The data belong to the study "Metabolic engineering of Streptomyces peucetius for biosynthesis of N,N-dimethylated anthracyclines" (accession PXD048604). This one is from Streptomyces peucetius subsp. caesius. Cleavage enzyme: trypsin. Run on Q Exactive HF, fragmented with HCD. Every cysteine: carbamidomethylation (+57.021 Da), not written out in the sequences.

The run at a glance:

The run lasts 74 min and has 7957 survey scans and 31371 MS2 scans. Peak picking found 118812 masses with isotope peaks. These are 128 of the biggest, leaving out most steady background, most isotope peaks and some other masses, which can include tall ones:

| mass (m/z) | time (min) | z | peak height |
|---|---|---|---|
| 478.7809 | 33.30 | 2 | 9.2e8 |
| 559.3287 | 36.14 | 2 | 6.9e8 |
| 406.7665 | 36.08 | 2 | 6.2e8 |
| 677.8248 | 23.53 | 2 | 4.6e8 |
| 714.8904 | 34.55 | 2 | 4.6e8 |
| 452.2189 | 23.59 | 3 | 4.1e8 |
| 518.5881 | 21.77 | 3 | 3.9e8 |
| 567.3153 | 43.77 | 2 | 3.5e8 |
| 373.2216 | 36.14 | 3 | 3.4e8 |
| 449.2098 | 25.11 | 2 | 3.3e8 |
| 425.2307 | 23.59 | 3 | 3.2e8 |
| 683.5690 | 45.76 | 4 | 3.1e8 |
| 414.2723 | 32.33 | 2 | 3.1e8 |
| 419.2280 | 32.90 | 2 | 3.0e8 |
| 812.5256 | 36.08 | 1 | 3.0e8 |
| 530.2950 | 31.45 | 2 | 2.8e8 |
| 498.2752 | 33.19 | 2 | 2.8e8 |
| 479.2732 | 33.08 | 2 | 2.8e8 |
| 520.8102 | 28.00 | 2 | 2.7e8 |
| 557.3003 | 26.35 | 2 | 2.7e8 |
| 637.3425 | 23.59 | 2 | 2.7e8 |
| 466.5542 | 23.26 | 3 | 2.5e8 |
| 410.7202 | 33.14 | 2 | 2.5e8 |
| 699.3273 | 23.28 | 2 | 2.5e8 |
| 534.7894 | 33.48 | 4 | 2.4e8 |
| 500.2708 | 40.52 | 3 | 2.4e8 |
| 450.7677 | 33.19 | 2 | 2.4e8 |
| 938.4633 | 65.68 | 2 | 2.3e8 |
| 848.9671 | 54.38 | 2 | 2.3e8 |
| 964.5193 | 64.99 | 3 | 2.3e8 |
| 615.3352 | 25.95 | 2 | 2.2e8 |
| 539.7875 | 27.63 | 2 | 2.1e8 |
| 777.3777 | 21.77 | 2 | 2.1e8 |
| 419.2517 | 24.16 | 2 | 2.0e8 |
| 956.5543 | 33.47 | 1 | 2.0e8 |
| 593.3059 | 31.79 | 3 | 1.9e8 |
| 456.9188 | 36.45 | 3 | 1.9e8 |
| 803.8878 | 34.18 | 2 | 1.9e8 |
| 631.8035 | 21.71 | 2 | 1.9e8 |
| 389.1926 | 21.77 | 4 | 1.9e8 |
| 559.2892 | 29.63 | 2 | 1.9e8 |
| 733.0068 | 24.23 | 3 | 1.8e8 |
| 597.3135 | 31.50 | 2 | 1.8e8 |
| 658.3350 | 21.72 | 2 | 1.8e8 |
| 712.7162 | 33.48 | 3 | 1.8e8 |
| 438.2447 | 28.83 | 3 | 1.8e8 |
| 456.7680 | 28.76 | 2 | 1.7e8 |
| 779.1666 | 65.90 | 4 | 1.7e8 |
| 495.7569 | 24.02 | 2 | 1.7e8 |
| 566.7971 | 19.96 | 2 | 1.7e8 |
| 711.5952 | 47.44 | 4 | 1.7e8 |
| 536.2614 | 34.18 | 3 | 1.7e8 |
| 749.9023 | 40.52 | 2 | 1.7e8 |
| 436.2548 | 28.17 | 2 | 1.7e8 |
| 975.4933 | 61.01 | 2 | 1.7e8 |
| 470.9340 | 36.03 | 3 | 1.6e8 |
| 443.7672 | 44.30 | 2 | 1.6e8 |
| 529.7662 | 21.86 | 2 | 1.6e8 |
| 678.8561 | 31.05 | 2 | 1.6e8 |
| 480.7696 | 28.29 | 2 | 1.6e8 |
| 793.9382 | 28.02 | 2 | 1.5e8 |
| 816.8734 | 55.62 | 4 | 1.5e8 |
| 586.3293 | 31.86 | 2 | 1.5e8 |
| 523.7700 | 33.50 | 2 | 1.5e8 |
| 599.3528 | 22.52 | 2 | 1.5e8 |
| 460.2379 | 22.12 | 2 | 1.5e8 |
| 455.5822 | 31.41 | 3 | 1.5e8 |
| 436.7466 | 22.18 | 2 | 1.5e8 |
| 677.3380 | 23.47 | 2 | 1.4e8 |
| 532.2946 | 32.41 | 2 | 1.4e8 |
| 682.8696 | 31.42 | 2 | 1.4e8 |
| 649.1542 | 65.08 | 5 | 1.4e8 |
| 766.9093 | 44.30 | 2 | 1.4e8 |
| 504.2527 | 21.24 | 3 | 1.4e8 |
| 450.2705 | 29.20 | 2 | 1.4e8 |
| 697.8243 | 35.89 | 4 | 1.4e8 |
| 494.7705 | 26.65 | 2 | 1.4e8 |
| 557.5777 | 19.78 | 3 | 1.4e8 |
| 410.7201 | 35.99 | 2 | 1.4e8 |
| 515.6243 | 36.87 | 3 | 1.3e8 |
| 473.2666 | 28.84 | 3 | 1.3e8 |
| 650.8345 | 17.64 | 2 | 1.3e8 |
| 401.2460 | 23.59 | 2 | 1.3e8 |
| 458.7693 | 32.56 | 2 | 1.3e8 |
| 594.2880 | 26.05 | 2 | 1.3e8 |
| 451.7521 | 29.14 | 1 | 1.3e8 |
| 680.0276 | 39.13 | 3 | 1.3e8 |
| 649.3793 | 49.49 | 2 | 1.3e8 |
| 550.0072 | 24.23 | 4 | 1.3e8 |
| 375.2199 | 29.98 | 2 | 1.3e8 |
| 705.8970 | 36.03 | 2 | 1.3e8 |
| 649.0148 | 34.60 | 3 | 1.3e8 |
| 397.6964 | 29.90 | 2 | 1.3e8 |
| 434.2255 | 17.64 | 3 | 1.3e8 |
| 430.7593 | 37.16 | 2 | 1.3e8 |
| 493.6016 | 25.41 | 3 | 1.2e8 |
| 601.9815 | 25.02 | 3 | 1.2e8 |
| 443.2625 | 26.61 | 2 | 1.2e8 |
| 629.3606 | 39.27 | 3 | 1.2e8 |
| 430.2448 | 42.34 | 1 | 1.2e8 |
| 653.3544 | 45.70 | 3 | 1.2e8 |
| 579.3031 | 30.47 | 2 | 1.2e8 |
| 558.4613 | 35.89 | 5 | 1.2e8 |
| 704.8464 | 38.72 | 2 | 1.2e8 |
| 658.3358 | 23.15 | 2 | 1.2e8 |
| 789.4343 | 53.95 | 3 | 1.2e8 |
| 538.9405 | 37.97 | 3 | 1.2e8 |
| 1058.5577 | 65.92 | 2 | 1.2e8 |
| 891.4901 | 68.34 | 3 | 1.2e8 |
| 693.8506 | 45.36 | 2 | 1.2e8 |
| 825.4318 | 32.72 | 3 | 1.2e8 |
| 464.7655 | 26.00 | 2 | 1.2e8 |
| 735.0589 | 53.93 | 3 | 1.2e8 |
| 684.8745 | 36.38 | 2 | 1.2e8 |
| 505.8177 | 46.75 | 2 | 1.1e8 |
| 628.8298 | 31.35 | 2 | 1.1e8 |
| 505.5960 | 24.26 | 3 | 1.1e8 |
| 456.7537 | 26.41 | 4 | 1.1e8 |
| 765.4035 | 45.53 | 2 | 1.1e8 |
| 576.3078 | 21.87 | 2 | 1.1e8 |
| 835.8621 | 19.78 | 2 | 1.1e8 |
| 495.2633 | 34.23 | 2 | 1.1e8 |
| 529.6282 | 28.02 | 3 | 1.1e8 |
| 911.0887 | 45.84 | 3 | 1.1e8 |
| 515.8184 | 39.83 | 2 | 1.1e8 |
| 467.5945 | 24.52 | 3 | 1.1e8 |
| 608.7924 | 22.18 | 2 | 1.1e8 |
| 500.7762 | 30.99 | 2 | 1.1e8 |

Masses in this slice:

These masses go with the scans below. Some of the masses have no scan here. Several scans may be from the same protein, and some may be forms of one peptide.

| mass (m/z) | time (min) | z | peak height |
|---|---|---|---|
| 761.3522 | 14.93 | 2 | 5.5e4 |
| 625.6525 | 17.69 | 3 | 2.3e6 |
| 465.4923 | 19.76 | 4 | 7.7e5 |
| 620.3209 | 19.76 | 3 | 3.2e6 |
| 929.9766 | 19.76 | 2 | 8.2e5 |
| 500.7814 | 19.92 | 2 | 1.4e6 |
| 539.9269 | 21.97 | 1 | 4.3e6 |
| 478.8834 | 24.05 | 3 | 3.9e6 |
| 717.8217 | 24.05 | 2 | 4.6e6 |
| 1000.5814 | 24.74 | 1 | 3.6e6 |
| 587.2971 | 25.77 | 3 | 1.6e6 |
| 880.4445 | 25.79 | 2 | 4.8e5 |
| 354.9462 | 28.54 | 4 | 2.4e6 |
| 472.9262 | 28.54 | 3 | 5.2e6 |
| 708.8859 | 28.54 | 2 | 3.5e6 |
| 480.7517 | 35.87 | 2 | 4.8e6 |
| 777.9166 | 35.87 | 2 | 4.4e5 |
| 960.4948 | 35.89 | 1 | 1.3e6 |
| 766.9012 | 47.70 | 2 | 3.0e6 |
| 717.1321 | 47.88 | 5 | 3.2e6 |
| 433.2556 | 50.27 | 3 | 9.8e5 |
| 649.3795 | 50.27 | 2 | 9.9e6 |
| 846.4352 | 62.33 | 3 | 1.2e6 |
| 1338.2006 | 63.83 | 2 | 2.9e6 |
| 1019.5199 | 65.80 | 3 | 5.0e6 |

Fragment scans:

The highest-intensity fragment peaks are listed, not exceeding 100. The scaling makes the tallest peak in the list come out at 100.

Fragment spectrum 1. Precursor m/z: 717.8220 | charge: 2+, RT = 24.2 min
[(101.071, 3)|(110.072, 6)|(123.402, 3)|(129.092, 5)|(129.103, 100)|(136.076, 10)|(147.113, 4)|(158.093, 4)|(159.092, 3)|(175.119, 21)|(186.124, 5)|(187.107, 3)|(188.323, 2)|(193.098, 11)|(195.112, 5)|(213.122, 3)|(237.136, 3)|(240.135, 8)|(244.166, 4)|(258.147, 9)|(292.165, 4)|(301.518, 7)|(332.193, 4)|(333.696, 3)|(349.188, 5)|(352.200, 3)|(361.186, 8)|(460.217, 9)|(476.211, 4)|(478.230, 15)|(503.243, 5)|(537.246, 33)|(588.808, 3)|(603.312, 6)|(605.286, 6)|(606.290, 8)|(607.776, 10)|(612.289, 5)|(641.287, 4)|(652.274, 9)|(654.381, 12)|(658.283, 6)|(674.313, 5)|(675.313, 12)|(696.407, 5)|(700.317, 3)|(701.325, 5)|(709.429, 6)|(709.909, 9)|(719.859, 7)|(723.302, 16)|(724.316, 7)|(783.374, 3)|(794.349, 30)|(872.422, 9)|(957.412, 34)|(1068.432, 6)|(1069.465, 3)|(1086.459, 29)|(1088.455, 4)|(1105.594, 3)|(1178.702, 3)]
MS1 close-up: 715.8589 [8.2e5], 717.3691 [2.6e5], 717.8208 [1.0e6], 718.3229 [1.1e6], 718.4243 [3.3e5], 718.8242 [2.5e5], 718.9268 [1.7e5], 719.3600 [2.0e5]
Identified fragments: 175.12 [y1 +R]; 537.25 [y5]; 652.27 [y6 +D]; 794.35 [y8 +AA]; 957.41 [y9 +Y]; 607.78 [y11^2+ +KE]; 349.19 [b3 +GYK]; 478.23 [b4 +E]; 641.29 [b5 +Y]; 783.37 [b7 +AA]; 1086.46 [b10 +DGM]; 158.09 [y1-17]; 460.22 [b4-18]; 193.10 [a2]; 240.14 [internal-KE-18]; 258.15 [internal-KE]; 292.17 [internal-YK]; 136.08 [Y immonium]
Best hit: GYKEYAADGMSSR [0.99]

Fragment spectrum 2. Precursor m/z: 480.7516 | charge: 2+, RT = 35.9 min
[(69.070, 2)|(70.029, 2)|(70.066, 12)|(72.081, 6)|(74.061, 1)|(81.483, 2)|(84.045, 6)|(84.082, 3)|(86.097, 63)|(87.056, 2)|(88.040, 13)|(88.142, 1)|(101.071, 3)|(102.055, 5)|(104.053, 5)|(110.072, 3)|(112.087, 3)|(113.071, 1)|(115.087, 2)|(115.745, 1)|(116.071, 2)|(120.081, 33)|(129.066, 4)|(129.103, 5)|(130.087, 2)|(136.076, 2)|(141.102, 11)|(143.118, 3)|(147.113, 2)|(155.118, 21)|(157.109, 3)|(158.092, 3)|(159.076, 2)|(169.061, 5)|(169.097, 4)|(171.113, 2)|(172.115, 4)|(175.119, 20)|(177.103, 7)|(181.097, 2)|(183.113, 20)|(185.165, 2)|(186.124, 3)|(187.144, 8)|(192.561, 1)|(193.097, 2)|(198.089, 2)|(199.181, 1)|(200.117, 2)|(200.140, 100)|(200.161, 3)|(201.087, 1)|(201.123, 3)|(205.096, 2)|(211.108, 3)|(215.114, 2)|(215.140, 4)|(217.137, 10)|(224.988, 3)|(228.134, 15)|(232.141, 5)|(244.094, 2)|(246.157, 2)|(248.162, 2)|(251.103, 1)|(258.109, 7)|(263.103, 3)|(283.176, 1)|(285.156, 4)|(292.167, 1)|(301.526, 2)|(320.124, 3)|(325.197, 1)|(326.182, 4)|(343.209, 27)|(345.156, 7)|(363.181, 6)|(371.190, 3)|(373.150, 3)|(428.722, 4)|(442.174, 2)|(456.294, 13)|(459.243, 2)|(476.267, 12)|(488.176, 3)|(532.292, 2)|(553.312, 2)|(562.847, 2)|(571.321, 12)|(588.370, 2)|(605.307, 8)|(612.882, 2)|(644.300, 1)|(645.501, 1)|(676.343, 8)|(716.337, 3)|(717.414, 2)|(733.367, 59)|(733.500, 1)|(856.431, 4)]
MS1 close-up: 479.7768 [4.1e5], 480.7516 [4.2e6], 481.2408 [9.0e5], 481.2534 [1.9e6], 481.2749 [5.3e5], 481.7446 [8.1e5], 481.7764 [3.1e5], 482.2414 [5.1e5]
Identified fragments: 175.12 [y1 +R]; 232.14 [y2 +G]; 363.18 [y3 +M]; 476.27 [y4 +I]; 605.31 [y5 +E]; 676.34 [y6 +A]; 733.37 [y7 +G]; 228.13 [b2 +NI]; 285.16 [b3 +G]; 157.11 [y1-18]; 158.09 [y1-17]; 215.11 [y2-17]; 459.24 [y4-17]; 716.34 [y7-17]; 211.11 [b2-17]; 87.06 [a1]; 200.14 [a2]; 101.07 [internal-GA-28]; 129.07 [internal-GA]; 143.12 [internal-IG-28]; 171.11 [internal-IG]; 201.09 [internal-AE]; 258.11 [internal-GAE]; 84.05 [E-18 immonium]; 86.10 [L/I immonium]; 102.06 [E immonium]; 104.05 [M immonium]; 112.09 [R-17 immonium]
Best hit: NIGAEIMGR [0.99]
Another precursor seems to contribute: EGGFDLPAR, charge 2, m/z 481.24; its peaks: 244.09 [b3]; 246.16 [y2]; 343.21 [y3]; 456.29 [y4]; 571.32 [y5]

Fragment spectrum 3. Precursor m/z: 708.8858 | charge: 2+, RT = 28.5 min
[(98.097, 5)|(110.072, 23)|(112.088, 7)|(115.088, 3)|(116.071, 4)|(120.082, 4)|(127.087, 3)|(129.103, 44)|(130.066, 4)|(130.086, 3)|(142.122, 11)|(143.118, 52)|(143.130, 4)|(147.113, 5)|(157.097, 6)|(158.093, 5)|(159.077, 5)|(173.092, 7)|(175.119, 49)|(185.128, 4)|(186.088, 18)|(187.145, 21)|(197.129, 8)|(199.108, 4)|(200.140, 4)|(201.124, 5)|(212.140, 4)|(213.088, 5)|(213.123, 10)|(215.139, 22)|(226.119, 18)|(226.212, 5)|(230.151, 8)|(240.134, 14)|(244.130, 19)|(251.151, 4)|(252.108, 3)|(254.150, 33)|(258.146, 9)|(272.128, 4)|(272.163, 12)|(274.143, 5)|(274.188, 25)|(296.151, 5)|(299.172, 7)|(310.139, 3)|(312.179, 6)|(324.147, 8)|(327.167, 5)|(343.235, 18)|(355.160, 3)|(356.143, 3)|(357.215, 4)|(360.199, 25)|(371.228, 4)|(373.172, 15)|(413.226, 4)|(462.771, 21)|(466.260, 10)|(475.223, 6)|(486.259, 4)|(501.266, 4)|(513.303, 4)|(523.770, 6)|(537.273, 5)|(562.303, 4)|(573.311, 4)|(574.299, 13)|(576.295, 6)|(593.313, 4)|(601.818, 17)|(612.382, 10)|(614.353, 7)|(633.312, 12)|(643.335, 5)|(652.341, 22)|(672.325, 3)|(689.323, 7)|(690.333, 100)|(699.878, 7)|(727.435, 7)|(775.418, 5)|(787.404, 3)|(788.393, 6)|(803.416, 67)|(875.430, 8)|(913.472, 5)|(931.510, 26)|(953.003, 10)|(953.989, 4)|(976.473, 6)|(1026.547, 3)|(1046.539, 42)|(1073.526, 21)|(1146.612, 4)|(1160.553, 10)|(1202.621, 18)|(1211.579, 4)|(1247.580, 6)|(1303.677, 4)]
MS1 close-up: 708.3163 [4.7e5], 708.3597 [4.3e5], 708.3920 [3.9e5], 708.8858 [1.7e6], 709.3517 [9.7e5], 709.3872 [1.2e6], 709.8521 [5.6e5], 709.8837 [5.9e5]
Identified fragments: 175.12 [y1 +R]; 312.18 [y2 +H]; 413.23 [y3 +T]; 576.30 [y4 +Y]; 633.31 [y5 +G]; 690.33 [y6 +G]; 803.42 [y7 +L]; 931.51 [y8 +K]; 466.26 [y8^2+]; 1046.54 [y9 +D]; 523.77 [y9^2+]; 573.31 [y10^2+ +V]; 1202.62 [y11 +G]; 601.82 [y11^2+]; 1303.68 [y12 +T]; 652.34 [y12^2+]; 215.14 [b2 +IT]; 272.16 [b3 +G]; 371.23 [b4 +V]; 486.26 [b5 +D]; 614.35 [b6 +K]; 727.44 [b7 +L]; 158.09 [y1-17]; 672.33 [y6-18]; 643.34 [y12-18^2+]; 197.13 [b2-18]; 254.15 [b3-18]; 187.15 [a2]; 343.24 [a4]; 699.88 [p-18^2+]; 129.10 [internal-GV-28]; 157.10 [internal-GV]; 159.08 [internal-TG]; 240.13 [internal-TGV-18]; 244.13 [internal-DK]; 258.15 [internal-TGV]; 357.22 [internal-DKL]; 373.17 [internal-TGVD]; 110.07 [H immonium]; 112.09 [R-17 immonium]
Best hit: ITGVDKLGGYTHR [0.99]

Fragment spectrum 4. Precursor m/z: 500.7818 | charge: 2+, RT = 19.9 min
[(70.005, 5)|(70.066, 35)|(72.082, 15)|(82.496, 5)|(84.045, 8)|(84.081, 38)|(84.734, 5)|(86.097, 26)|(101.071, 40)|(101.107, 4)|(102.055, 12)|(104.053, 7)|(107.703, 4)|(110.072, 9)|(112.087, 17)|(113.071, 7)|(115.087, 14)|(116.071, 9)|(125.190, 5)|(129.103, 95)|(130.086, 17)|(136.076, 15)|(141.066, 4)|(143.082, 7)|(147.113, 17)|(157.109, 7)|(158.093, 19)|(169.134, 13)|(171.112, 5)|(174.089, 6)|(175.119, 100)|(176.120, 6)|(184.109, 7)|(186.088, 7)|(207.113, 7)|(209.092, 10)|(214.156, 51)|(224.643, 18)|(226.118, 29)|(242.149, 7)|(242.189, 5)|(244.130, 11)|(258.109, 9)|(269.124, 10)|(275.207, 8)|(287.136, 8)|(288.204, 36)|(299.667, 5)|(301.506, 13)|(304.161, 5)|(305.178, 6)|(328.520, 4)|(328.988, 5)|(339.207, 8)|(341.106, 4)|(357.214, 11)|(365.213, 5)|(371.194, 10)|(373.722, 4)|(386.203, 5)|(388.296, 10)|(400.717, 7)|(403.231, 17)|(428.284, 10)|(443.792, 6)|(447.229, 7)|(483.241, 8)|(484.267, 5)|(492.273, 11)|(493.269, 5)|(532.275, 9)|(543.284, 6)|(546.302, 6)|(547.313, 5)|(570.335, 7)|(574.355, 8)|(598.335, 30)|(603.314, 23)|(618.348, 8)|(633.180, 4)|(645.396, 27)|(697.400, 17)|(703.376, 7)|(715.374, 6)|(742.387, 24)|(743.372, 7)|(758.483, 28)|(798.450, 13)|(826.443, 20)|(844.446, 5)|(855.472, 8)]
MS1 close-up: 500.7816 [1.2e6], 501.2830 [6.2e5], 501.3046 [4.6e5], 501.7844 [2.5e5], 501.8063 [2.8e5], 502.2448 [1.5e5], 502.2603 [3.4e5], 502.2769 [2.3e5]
Identified fragments: 175.12 [y1 +R]; 304.16 [y2 +E]; 532.28 [y4 +VE]; 603.31 [y5 +A]; 844.45 [y8 +AVA]; 697.40 [b7]; 826.44 [b8 +E]; 157.11 [y1-18]; 158.09 [y1-17]; 287.14 [y2-17]; 798.45 [a8]; 492.27 [p-17^2+]; 72.08 [V immonium]; 84.05 [E-18 immonium]; 102.06 [E immonium]; 112.09 [R-17 immonium]; 176.12 [y1 iso1]
Best hit: RAVAAVEER [0.55] / RAVAAEVER [0.15]
Another precursor seems to contribute: DKLAADLKK, charge 2, m/z 501.30; its peaks: 147.11 [y1]; 244.13 [b2]; 275.21 [y2]; 357.21 [b3]; 574.36 [y5]; 645.40 [y6]; 758.48 [y7]

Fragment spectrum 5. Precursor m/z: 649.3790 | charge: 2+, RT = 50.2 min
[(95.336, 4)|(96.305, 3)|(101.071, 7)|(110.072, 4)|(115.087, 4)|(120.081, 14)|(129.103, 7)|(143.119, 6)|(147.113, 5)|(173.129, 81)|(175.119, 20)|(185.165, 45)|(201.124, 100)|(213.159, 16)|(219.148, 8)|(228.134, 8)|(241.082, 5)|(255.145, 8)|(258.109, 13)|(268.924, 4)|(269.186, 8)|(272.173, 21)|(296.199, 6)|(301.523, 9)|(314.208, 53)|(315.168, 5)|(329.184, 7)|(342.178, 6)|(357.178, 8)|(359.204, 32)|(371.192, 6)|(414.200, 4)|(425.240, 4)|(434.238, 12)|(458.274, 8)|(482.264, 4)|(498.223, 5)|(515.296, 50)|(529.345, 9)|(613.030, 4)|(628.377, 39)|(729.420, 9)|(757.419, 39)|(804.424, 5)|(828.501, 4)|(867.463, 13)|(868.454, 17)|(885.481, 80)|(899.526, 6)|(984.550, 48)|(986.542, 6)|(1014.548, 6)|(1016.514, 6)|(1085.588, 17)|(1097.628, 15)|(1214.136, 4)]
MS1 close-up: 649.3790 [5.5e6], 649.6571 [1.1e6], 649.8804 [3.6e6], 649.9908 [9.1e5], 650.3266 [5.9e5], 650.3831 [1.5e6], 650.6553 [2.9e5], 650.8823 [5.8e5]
Identified fragments: 175.12 [y1 +R]; 272.17 [y2 +P]; 359.20 [y3 +S]; 458.27 [y4 +V]; 515.30 [y5 +G]; 628.38 [y6 +L]; 757.42 [y7 +E]; 885.48 [y8 +Q]; 984.55 [y9 +V]; 1097.63 [y10 +L]; 201.12 [b2 +SL]; 314.21 [b3 +L]; 255.15 [y2-17]; 342.18 [y3-17]; 867.46 [y8-18]; 868.45 [y8-17]; 434.24 [y8-18^2+]; 296.20 [b3-18]; 173.13 [a2]; 185.17 [internal-LV-28]; 213.16 [internal-LV]; 228.13 [internal-VQ]; 258.11 [internal-QE]; 357.18 [internal-VQE]; 371.19 [internal-QEL]; 101.07 [Q immonium]
Best hit: SLLVQELGVSPR [0.99]

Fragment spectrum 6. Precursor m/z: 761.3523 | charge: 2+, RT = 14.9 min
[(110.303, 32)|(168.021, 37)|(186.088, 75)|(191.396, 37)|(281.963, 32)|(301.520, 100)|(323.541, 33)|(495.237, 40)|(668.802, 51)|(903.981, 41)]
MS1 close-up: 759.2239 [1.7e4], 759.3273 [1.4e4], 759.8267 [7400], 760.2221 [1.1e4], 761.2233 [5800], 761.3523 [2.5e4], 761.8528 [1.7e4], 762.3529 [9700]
Identified fragments: none
Best hit: not identified

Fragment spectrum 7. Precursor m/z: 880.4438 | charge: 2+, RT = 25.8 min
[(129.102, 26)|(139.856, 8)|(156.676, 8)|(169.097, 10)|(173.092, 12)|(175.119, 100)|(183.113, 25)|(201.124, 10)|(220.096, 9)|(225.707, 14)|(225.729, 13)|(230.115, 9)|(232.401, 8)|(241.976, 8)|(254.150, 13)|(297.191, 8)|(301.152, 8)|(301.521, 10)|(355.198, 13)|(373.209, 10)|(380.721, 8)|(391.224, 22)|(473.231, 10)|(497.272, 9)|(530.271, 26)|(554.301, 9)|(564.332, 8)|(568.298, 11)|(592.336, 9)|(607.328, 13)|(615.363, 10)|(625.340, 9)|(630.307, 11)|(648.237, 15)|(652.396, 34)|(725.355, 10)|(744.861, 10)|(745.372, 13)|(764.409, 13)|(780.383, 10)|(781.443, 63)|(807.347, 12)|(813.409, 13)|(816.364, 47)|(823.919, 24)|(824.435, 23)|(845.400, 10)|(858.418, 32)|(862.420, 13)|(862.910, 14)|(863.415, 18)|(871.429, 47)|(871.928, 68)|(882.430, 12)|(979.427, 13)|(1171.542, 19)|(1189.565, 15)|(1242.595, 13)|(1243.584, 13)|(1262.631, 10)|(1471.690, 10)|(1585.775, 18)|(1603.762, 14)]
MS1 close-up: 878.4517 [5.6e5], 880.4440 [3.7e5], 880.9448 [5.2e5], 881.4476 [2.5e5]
Identified fragments: 175.12 [y1 +R]; 652.40 [y5]; 781.44 [y6 +E]; 530.27 [y8^2+ +YD]; 630.31 [y10^2+ +AE]; 744.86 [y12^2+ +TQ]; 780.38 [y13^2+ +A]; 201.12 [b2 +VT]; 373.21 [b4 +AT]; 979.43 [b9]; 1585.78 [b14]; 564.33 [y4-17]; 764.41 [y6-17]; 1171.54 [y9-17]; 1242.60 [y10-17]; 1471.69 [y12-17]; 183.11 [b2-18]; 254.15 [b3-18]; 355.20 [b4-18]; 554.30 [b6-18]; 871.43 [p-18^2+]; 871.93 [p-17^2+]; 173.09 [internal-TA]; 230.12 [internal-TQ]; 301.15 [internal-ATQ]
Best hit: VTATQAEYDEAHLRR [0.95]

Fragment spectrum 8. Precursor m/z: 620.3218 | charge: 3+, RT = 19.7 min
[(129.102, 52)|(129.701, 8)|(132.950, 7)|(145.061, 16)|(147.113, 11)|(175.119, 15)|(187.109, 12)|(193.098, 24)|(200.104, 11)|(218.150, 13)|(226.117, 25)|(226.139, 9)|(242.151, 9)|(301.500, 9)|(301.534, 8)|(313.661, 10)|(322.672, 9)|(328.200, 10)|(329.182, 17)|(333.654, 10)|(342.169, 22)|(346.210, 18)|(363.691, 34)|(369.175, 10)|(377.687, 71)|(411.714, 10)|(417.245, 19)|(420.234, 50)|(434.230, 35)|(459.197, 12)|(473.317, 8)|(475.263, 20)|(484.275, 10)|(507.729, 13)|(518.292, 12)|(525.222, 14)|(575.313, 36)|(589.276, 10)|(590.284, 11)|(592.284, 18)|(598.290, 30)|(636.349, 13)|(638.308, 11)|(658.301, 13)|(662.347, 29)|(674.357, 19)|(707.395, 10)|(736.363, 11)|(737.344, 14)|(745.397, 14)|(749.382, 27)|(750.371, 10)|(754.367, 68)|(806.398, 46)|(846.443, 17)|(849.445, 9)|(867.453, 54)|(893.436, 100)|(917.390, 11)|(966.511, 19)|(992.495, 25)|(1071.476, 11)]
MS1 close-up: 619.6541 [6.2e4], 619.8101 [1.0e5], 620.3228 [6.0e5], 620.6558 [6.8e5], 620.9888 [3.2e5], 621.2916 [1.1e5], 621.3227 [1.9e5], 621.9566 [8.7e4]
Identified fragments: 147.11 [y1 +K]; 218.15 [y2 +A]; 346.21 [y3 +Q]; 417.25 [y4 +A]; 518.29 [y5 +T]; 575.31 [y6 +G]; 662.35 [y7 +S]; 749.38 [y8 +S]; 806.40 [y9 +G]; 893.44 [y10 +S]; 992.50 [y11 +V]; 313.66 [b6^2+]; 342.17 [b7^2+ +G]; 754.37 [b8 +A]; 377.69 [b8^2+]; 867.45 [b9 +I]; 434.23 [b9^2+]; 966.51 [b10 +V]; 129.10 [y1-18]; 328.20 [y3-18]; 329.18 [y3-17]; 322.67 [y7-18^2+]; 333.65 [b7-17^2+]; 736.36 [b8-18]; 737.34 [b8-17]; 369.18 [b8-17^2+]; 849.45 [b9-18]; 145.06 [internal-SG]; 187.11 [internal-VS]; 200.10 [internal-AQ]; 242.15 [internal-GAI]
Best hit: KTMGHAGAIVSGSSGTAQAK [0.99]

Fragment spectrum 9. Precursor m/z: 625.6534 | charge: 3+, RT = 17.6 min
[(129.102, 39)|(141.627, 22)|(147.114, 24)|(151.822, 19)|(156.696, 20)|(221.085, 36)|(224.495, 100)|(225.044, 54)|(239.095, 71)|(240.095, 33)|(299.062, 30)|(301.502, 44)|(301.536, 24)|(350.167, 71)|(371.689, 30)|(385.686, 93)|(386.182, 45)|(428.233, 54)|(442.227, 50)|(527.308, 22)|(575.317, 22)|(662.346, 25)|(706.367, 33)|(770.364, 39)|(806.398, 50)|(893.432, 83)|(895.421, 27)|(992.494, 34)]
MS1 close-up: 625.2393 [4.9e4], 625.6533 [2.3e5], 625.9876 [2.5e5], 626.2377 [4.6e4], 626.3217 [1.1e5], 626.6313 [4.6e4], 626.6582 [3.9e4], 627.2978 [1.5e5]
Compared with scan 8, the neutral mass is about 15.99 Da heavier. Recurring here: scan 8's y1, y6, y7, y9, y10 and y11. Moved by the same mass, divided by the ion's charge: scan 8's b7^2+ to 350.17, b8 to 770.36, b8^2+ to 385.69, b9^2+ to 442.23.
Identified fragments: 147.11 [y1 +K]; 575.32 [y6]; 662.35 [y7 +S]; 806.40 [y9 +GS]; 893.43 [y10 +S]; 992.49 [y11 +V]; 350.17 [b7^2+]; 770.36 [b8 +A]; 385.69 [b8^2+]; 442.23 [b9^2+ +I]; 129.10 [y1-18]; 706.37 [b8-64]
Best hit: KTM(ox)GHAGAIVSGSSGTAQAK [0.90]

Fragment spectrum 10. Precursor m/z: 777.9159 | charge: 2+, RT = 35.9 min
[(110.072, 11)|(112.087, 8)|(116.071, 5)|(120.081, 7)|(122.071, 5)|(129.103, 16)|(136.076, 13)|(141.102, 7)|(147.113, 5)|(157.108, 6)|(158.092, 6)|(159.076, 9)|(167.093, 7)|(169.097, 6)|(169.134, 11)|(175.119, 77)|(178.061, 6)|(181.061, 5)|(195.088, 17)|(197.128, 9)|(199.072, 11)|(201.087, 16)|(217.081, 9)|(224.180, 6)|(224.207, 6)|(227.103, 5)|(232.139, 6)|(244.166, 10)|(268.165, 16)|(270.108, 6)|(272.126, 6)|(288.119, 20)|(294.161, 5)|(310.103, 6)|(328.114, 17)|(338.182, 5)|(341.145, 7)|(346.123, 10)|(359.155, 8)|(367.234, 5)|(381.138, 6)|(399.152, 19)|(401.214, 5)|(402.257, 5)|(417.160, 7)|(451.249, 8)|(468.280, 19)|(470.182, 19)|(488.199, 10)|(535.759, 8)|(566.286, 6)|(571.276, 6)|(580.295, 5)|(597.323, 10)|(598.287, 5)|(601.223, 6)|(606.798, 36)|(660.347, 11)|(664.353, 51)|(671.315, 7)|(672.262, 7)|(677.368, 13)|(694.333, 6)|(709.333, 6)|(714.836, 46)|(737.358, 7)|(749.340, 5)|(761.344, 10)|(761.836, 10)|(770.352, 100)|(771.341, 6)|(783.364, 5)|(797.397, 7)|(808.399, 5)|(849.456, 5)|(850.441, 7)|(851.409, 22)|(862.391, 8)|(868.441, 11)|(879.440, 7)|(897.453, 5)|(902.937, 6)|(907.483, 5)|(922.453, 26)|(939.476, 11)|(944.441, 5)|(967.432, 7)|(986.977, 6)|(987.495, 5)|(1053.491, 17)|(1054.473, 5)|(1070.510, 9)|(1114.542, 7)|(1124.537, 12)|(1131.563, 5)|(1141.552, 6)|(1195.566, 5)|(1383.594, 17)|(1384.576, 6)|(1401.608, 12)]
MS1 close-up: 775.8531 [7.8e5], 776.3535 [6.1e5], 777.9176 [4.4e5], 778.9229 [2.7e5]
Identified fragments: 175.12 [y1 +R]; 402.26 [y3 +RA]; 660.35 [y5 +EE]; 862.39 [y7 +SD]; 1131.56 [y10 +AVV]; 566.29 [y10^2+]; 664.35 [y12^2+ +PV]; 157.11 [y1-18]; 158.09 [y1-17]; 944.44 [y8-17]; 1114.54 [y10-17]; 112.09 [R-17 immonium]
Best hit: GGIPVAVVSDEERAR [0.60]

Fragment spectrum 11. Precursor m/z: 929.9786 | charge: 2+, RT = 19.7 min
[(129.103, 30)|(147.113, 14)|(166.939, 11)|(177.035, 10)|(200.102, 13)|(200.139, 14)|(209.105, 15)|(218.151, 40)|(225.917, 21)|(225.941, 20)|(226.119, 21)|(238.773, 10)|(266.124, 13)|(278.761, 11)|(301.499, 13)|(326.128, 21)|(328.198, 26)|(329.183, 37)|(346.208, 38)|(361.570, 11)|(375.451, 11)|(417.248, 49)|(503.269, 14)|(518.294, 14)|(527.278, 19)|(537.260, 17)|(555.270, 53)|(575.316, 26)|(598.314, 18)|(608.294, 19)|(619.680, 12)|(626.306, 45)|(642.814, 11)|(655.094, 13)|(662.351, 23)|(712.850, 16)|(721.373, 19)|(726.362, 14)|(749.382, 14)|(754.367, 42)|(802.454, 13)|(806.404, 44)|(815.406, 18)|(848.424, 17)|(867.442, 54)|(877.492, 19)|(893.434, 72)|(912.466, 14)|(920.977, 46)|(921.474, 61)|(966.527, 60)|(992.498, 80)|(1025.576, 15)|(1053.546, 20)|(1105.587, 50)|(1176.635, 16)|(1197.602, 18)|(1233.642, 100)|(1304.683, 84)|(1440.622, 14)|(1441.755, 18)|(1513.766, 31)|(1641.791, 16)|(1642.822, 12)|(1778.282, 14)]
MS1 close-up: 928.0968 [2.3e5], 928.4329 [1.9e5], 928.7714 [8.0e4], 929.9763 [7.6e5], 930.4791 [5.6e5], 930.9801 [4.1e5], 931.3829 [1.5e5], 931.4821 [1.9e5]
Same neutral mass as scan 8, at another charge and at about the same time. The peaks in common include that scan's y4, y5, y6, y7, y8, y9, y10 and y11.
Identified fragments: 147.11 [y1 +K]; 218.15 [y2 +A]; 346.21 [y3 +Q]; 417.25 [y4 +A]; 518.29 [y5 +T]; 575.32 [y6 +G]; 662.35 [y7 +S]; 749.38 [y8 +S]; 806.40 [y9 +G]; 893.43 [y10 +S]; 992.50 [y11 +V]; 1105.59 [y12 +I]; 1176.64 [y13 +A]; 1233.64 [y14 +G]; 1304.68 [y15 +A]; 1441.76 [y16 +H]; 721.37 [y16^2+]; 815.41 [y18^2+ +MG]; 555.27 [b5]; 626.31 [b6 +A]; 754.37 [b8 +GA]; 867.44 [b9 +I]; 966.53 [b10 +V]; 1053.55 [b11 +S]; 527.28 [b11^2+]; 1197.60 [b13 +GS]; 642.81 [b14^2+ +S]; 1513.77 [b17 +GTA]; 1641.79 [b18 +Q]; 129.10 [y1-18]; 200.14 [y2-18]; 328.20 [y3-18]; 329.18 [y3-17]; 537.26 [b5-18]; 608.29 [b6-18]; 712.85 [b16-18^2+]; 848.42 [b19-17^2+]; 598.31 [a6]; 920.98 [p-18^2+]; 921.47 [p-17^2+]; 200.10 [internal-AQ]; 209.11 [internal-HA]; 266.12 [internal-GHA]; 326.13 [internal-MGH]
Best hit: KTMGHAGAIVSGSSGTAQAK [0.99]

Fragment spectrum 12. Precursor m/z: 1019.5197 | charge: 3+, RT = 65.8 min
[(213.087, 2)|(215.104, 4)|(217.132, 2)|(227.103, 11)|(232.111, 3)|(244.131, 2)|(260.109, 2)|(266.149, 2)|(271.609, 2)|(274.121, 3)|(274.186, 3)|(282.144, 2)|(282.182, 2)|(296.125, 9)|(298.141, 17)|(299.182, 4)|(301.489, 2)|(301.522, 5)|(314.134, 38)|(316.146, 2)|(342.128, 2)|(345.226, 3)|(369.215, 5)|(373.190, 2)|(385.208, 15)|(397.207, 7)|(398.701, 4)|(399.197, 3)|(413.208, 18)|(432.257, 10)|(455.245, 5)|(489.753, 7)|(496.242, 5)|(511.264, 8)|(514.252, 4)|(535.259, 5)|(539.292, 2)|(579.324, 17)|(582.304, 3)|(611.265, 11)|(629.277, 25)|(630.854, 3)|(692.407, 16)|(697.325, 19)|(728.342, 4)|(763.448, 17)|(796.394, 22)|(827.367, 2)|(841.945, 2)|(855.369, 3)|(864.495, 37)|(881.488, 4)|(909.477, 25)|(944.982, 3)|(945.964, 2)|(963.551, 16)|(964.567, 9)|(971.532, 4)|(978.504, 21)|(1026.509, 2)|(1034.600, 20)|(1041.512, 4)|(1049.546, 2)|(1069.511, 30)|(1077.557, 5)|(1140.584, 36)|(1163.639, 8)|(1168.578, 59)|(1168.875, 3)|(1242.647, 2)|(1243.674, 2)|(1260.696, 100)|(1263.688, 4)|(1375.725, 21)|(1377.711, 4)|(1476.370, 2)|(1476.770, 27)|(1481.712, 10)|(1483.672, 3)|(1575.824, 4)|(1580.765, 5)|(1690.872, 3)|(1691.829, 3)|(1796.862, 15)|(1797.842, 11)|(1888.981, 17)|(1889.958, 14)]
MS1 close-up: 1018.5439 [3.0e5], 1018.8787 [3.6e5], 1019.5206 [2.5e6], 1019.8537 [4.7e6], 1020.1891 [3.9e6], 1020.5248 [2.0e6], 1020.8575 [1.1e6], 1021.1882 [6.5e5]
Identified fragments: 274.19 [y2 +VR]; 345.23 [y3 +A]; 432.26 [y4 +S]; 579.32 [y5 +F]; 692.41 [y6 +L]; 763.45 [y7 +A]; 864.50 [y8 +T]; 963.55 [y9 +V]; 1034.60 [y10 +A]; 1163.64 [y11 +E]; 1260.70 [y12 +P]; 630.85 [y12^2+]; 1375.73 [y13 +D]; 1476.77 [y14 +T]; 1575.82 [y15 +V]; 1690.87 [y16 +D]; 1888.98 [y18 +PT]; 944.98 [y18^2+]; 299.18 [b3 +AAR]; 511.26 [b5 +PD]; 582.30 [b6 +A]; 697.33 [b7 +D]; 796.39 [b8 +V]; 398.70 [b8^2+]; 909.48 [b9 +L]; 455.25 [b9^2+]; 1069.51 [b10 +C]; 535.26 [b10^2+]; 1168.58 [b11 +V]; 1481.71 [b14 +PTD]; 1580.77 [b15 +V]; 1796.86 [b17 +TD]; 1243.67 [y12-17]; 881.49 [a9]; 1041.51 [a10]; 1140.58 [a11]; 213.09 [internal-PD]; 215.10 [internal-DV]; 227.10 [internal-PE]; 274.12 [internal-LC]; 296.13 [internal-PTD-18]; 298.14 [internal-PEA]; 314.13 [internal-PTD]; 342.13 [internal-DPE]; 373.19 [internal-VLC]; 397.21 [internal-PEAV]; 514.25 [internal-PTDVT]; 629.28 [internal-PTDVTD]
Best hit: AARPDADVLCVPTDVTDPEAVTALFSAVR [0.99]

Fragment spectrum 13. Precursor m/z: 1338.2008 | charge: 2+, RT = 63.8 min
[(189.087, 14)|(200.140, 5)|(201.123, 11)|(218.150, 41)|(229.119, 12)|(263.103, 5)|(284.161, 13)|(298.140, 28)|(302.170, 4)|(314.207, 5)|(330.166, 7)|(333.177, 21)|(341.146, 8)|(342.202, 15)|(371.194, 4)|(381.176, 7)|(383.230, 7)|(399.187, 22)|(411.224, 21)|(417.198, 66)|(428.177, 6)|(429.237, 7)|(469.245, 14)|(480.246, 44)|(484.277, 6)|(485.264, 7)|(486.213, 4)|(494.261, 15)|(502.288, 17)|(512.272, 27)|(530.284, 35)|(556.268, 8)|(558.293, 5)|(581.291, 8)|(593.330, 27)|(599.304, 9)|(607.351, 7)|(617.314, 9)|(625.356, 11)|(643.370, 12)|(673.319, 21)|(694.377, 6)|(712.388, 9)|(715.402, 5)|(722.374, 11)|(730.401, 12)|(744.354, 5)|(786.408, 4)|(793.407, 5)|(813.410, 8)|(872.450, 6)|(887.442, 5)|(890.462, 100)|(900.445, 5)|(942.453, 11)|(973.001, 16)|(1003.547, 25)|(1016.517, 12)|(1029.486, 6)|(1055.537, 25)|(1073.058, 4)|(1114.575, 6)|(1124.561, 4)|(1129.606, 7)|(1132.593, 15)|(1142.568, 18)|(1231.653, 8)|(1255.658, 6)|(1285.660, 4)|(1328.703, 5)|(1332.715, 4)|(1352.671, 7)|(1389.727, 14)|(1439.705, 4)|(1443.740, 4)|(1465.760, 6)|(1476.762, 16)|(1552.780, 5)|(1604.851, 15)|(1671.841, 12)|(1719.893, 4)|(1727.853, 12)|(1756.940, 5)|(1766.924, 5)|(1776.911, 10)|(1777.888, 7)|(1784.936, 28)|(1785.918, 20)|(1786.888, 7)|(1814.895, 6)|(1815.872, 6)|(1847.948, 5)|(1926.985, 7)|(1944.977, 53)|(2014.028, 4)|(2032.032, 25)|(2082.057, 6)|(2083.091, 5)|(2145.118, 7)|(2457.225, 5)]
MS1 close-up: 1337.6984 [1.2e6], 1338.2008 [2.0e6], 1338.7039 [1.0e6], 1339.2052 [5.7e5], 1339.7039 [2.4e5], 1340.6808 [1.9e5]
Identified fragments: none
Best hit: no peptide assigned

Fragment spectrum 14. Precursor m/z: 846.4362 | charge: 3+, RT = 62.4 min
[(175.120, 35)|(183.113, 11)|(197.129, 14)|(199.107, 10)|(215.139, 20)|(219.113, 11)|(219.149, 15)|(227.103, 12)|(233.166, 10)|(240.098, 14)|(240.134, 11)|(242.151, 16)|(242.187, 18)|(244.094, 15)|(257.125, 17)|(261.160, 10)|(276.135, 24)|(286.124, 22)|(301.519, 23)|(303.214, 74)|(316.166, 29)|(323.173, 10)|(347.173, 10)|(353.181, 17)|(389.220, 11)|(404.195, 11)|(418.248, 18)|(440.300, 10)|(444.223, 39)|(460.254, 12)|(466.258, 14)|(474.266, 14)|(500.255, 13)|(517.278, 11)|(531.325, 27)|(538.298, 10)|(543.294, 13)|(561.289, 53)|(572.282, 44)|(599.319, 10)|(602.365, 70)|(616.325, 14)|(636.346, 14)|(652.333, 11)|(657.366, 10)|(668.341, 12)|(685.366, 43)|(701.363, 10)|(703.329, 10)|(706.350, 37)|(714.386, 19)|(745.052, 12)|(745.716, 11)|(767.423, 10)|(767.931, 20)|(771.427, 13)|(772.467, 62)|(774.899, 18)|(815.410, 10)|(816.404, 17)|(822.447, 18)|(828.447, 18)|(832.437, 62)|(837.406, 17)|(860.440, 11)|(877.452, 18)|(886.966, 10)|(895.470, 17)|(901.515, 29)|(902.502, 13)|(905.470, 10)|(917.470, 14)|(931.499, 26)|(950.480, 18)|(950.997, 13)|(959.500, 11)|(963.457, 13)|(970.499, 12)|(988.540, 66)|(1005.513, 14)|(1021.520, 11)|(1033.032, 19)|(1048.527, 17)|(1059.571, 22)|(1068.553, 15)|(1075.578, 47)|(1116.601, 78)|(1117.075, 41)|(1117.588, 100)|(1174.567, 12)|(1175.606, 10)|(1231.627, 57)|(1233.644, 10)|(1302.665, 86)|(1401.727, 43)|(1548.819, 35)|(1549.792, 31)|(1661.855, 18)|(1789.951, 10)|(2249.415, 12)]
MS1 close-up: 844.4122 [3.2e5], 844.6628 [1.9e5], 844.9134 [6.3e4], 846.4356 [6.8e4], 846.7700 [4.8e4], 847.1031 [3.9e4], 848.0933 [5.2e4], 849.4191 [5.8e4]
Identified fragments: 303.21 [y2 +RK]; 418.25 [y3 +D]; 531.33 [y4 +L]; 602.37 [y5 +A]; 772.47 [y7 +GI]; 901.52 [y8 +E]; 988.54 [y9 +S]; 1059.57 [y10 +A]; 1116.60 [y11 +G]; 1231.63 [y12 +D]; 616.33 [y12^2+]; 1302.67 [y13 +A]; 1401.73 [y14 +V]; 701.36 [y14^2+]; 1548.82 [y15 +F]; 774.90 [y15^2+]; 1661.86 [y16 +L]; 1789.95 [y17 +Q]; 895.47 [y17^2+]; 959.50 [y18^2+ +Q]; 1033.03 [y19^2+ +F]; 1068.55 [y20^2+ +A]; 1117.08 [y21^2+ +P]; 822.45 [y16-18^2+]; 886.97 [y17-17^2+]; 951.00 [y18-17^2+]; 286.12 [b3-18]; 970.50 [b9-18]; 276.14 [a3]; 219.11 [internal-AF]; 233.17 [internal-LF-28]; 242.15 [internal-QL]; 244.09 [internal-ADG]; 257.13 [internal-QQ]; 261.16 [internal-LF]; 316.17 [internal-PAF]; 347.17 [internal-AFQ]; 389.22 [internal-QLF]; 404.20 [internal-FQQ]; 444.22 [internal-PAFQ]; 517.28 [internal-FQQL]; 572.28 [internal-PAFQQ]; 685.37 [internal-PAFQQL]
Best hit: ATMPAFQQLFVADGASEGIALDRK with an M+1 precursor [0.99]

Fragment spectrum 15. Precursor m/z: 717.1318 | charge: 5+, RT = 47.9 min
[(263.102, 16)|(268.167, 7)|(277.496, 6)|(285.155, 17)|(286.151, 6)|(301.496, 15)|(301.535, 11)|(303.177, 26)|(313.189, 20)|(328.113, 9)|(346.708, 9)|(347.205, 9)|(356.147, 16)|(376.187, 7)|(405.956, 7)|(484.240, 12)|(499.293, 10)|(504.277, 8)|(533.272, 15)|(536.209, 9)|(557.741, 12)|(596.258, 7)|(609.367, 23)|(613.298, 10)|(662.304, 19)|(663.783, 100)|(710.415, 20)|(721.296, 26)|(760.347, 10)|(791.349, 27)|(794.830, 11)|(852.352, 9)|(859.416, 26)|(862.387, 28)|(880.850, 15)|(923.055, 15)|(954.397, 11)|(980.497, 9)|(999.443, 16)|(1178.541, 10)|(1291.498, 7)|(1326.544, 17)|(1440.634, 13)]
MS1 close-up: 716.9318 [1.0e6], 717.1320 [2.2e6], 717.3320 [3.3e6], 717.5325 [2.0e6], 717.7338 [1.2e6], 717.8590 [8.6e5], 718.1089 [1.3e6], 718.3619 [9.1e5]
Identified fragments: none
Best hit: no peptide assigned

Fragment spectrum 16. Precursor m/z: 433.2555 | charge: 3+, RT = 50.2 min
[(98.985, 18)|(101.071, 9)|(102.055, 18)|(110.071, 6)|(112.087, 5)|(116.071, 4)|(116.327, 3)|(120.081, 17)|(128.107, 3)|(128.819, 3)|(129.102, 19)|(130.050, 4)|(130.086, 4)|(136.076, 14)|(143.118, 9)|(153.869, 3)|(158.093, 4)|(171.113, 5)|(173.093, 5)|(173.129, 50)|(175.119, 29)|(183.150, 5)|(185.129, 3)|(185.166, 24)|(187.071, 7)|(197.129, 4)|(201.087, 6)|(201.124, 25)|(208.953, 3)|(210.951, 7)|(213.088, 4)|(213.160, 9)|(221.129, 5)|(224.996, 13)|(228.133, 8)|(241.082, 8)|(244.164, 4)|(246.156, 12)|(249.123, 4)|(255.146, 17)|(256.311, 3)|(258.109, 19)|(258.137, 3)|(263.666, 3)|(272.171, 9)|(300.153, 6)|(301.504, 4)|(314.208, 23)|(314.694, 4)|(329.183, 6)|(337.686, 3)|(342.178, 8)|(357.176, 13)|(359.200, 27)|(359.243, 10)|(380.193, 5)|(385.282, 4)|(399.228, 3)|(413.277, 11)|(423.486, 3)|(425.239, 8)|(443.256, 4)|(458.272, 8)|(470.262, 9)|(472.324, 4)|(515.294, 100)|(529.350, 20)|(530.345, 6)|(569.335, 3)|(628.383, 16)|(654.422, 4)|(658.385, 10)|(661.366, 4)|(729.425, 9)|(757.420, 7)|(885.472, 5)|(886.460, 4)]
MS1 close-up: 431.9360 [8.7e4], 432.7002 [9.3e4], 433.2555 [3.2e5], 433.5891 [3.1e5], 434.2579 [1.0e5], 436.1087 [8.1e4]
Same neutral mass as scan 5, in a different charge state and at about the same time. Shared peaks include scan 5's y1, y2, y3, y4, y5, y6, y7 and y8.
Identified fragments: 175.12 [y1 +R]; 272.17 [y2 +P]; 359.20 [y3 +S]; 458.27 [y4 +V]; 515.29 [y5 +G]; 628.38 [y6 +L]; 314.69 [y6^2+]; 757.42 [y7 +E]; 885.47 [y8 +Q]; 201.12 [b2 +SL]; 314.21 [b3 +L]; 413.28 [b4 +V]; 158.09 [y1-17]; 255.15 [y2-17]; 342.18 [y3-17]; 221.13 [y4-17^2+]; 173.13 [a2]; 385.28 [a4]; 143.12 [internal-LG-28]; 171.11 [internal-LG]; 185.17 [internal-LV-28]; 213.16 [internal-LV]; 228.13 [internal-VQ]; 258.11 [internal-QE]; 300.15 [internal-ELG]; 357.18 [internal-VQE]; 470.26 [internal-LVQE]; 101.07 [Q immonium]; 102.06 [E immonium]; 112.09 [R-17 immonium]
Best hit: SLLVQELGVSPR [0.99]

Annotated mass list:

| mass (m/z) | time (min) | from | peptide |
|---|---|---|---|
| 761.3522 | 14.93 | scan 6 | unknown |
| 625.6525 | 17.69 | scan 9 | KTM(ox)GHAGAIVSGSSGTAQAK |
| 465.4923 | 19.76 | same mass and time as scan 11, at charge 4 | KTMGHAGAIVSGSSGTAQAK |
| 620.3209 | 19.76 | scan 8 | KTMGHAGAIVSGSSGTAQAK |
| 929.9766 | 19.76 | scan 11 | KTMGHAGAIVSGSSGTAQAK |
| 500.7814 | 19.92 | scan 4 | RAVAAVEER (uncertain) |
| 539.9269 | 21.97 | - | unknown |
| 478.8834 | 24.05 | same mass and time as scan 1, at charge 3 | GYKEYAADGMSSR |
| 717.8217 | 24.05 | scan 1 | GYKEYAADGMSSR |
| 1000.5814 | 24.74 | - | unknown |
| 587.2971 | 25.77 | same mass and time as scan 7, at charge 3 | VTATQAEYDEAHLRR |
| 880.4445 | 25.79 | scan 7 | VTATQAEYDEAHLRR |
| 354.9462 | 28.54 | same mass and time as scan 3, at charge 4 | ITGVDKLGGYTHR |
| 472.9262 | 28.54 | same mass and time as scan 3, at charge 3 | ITGVDKLGGYTHR |
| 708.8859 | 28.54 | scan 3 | ITGVDKLGGYTHR |
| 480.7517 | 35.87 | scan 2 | NIGAEIMGR |
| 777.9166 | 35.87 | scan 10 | GGIPVAVVSDEERAR (uncertain) |
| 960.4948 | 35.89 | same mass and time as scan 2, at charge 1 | NIGAEIMGR |
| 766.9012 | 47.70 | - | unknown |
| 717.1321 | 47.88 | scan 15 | unknown |
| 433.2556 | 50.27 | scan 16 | SLLVQELGVSPR |
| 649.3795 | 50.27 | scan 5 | SLLVQELGVSPR |
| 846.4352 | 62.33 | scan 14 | ATMPAFQQLFVADGASEGIALDRK with an M+1 precursor |
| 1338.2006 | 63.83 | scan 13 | unknown |
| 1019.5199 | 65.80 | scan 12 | AARPDADVLCVPTDVTDPEAVTALFSAVR |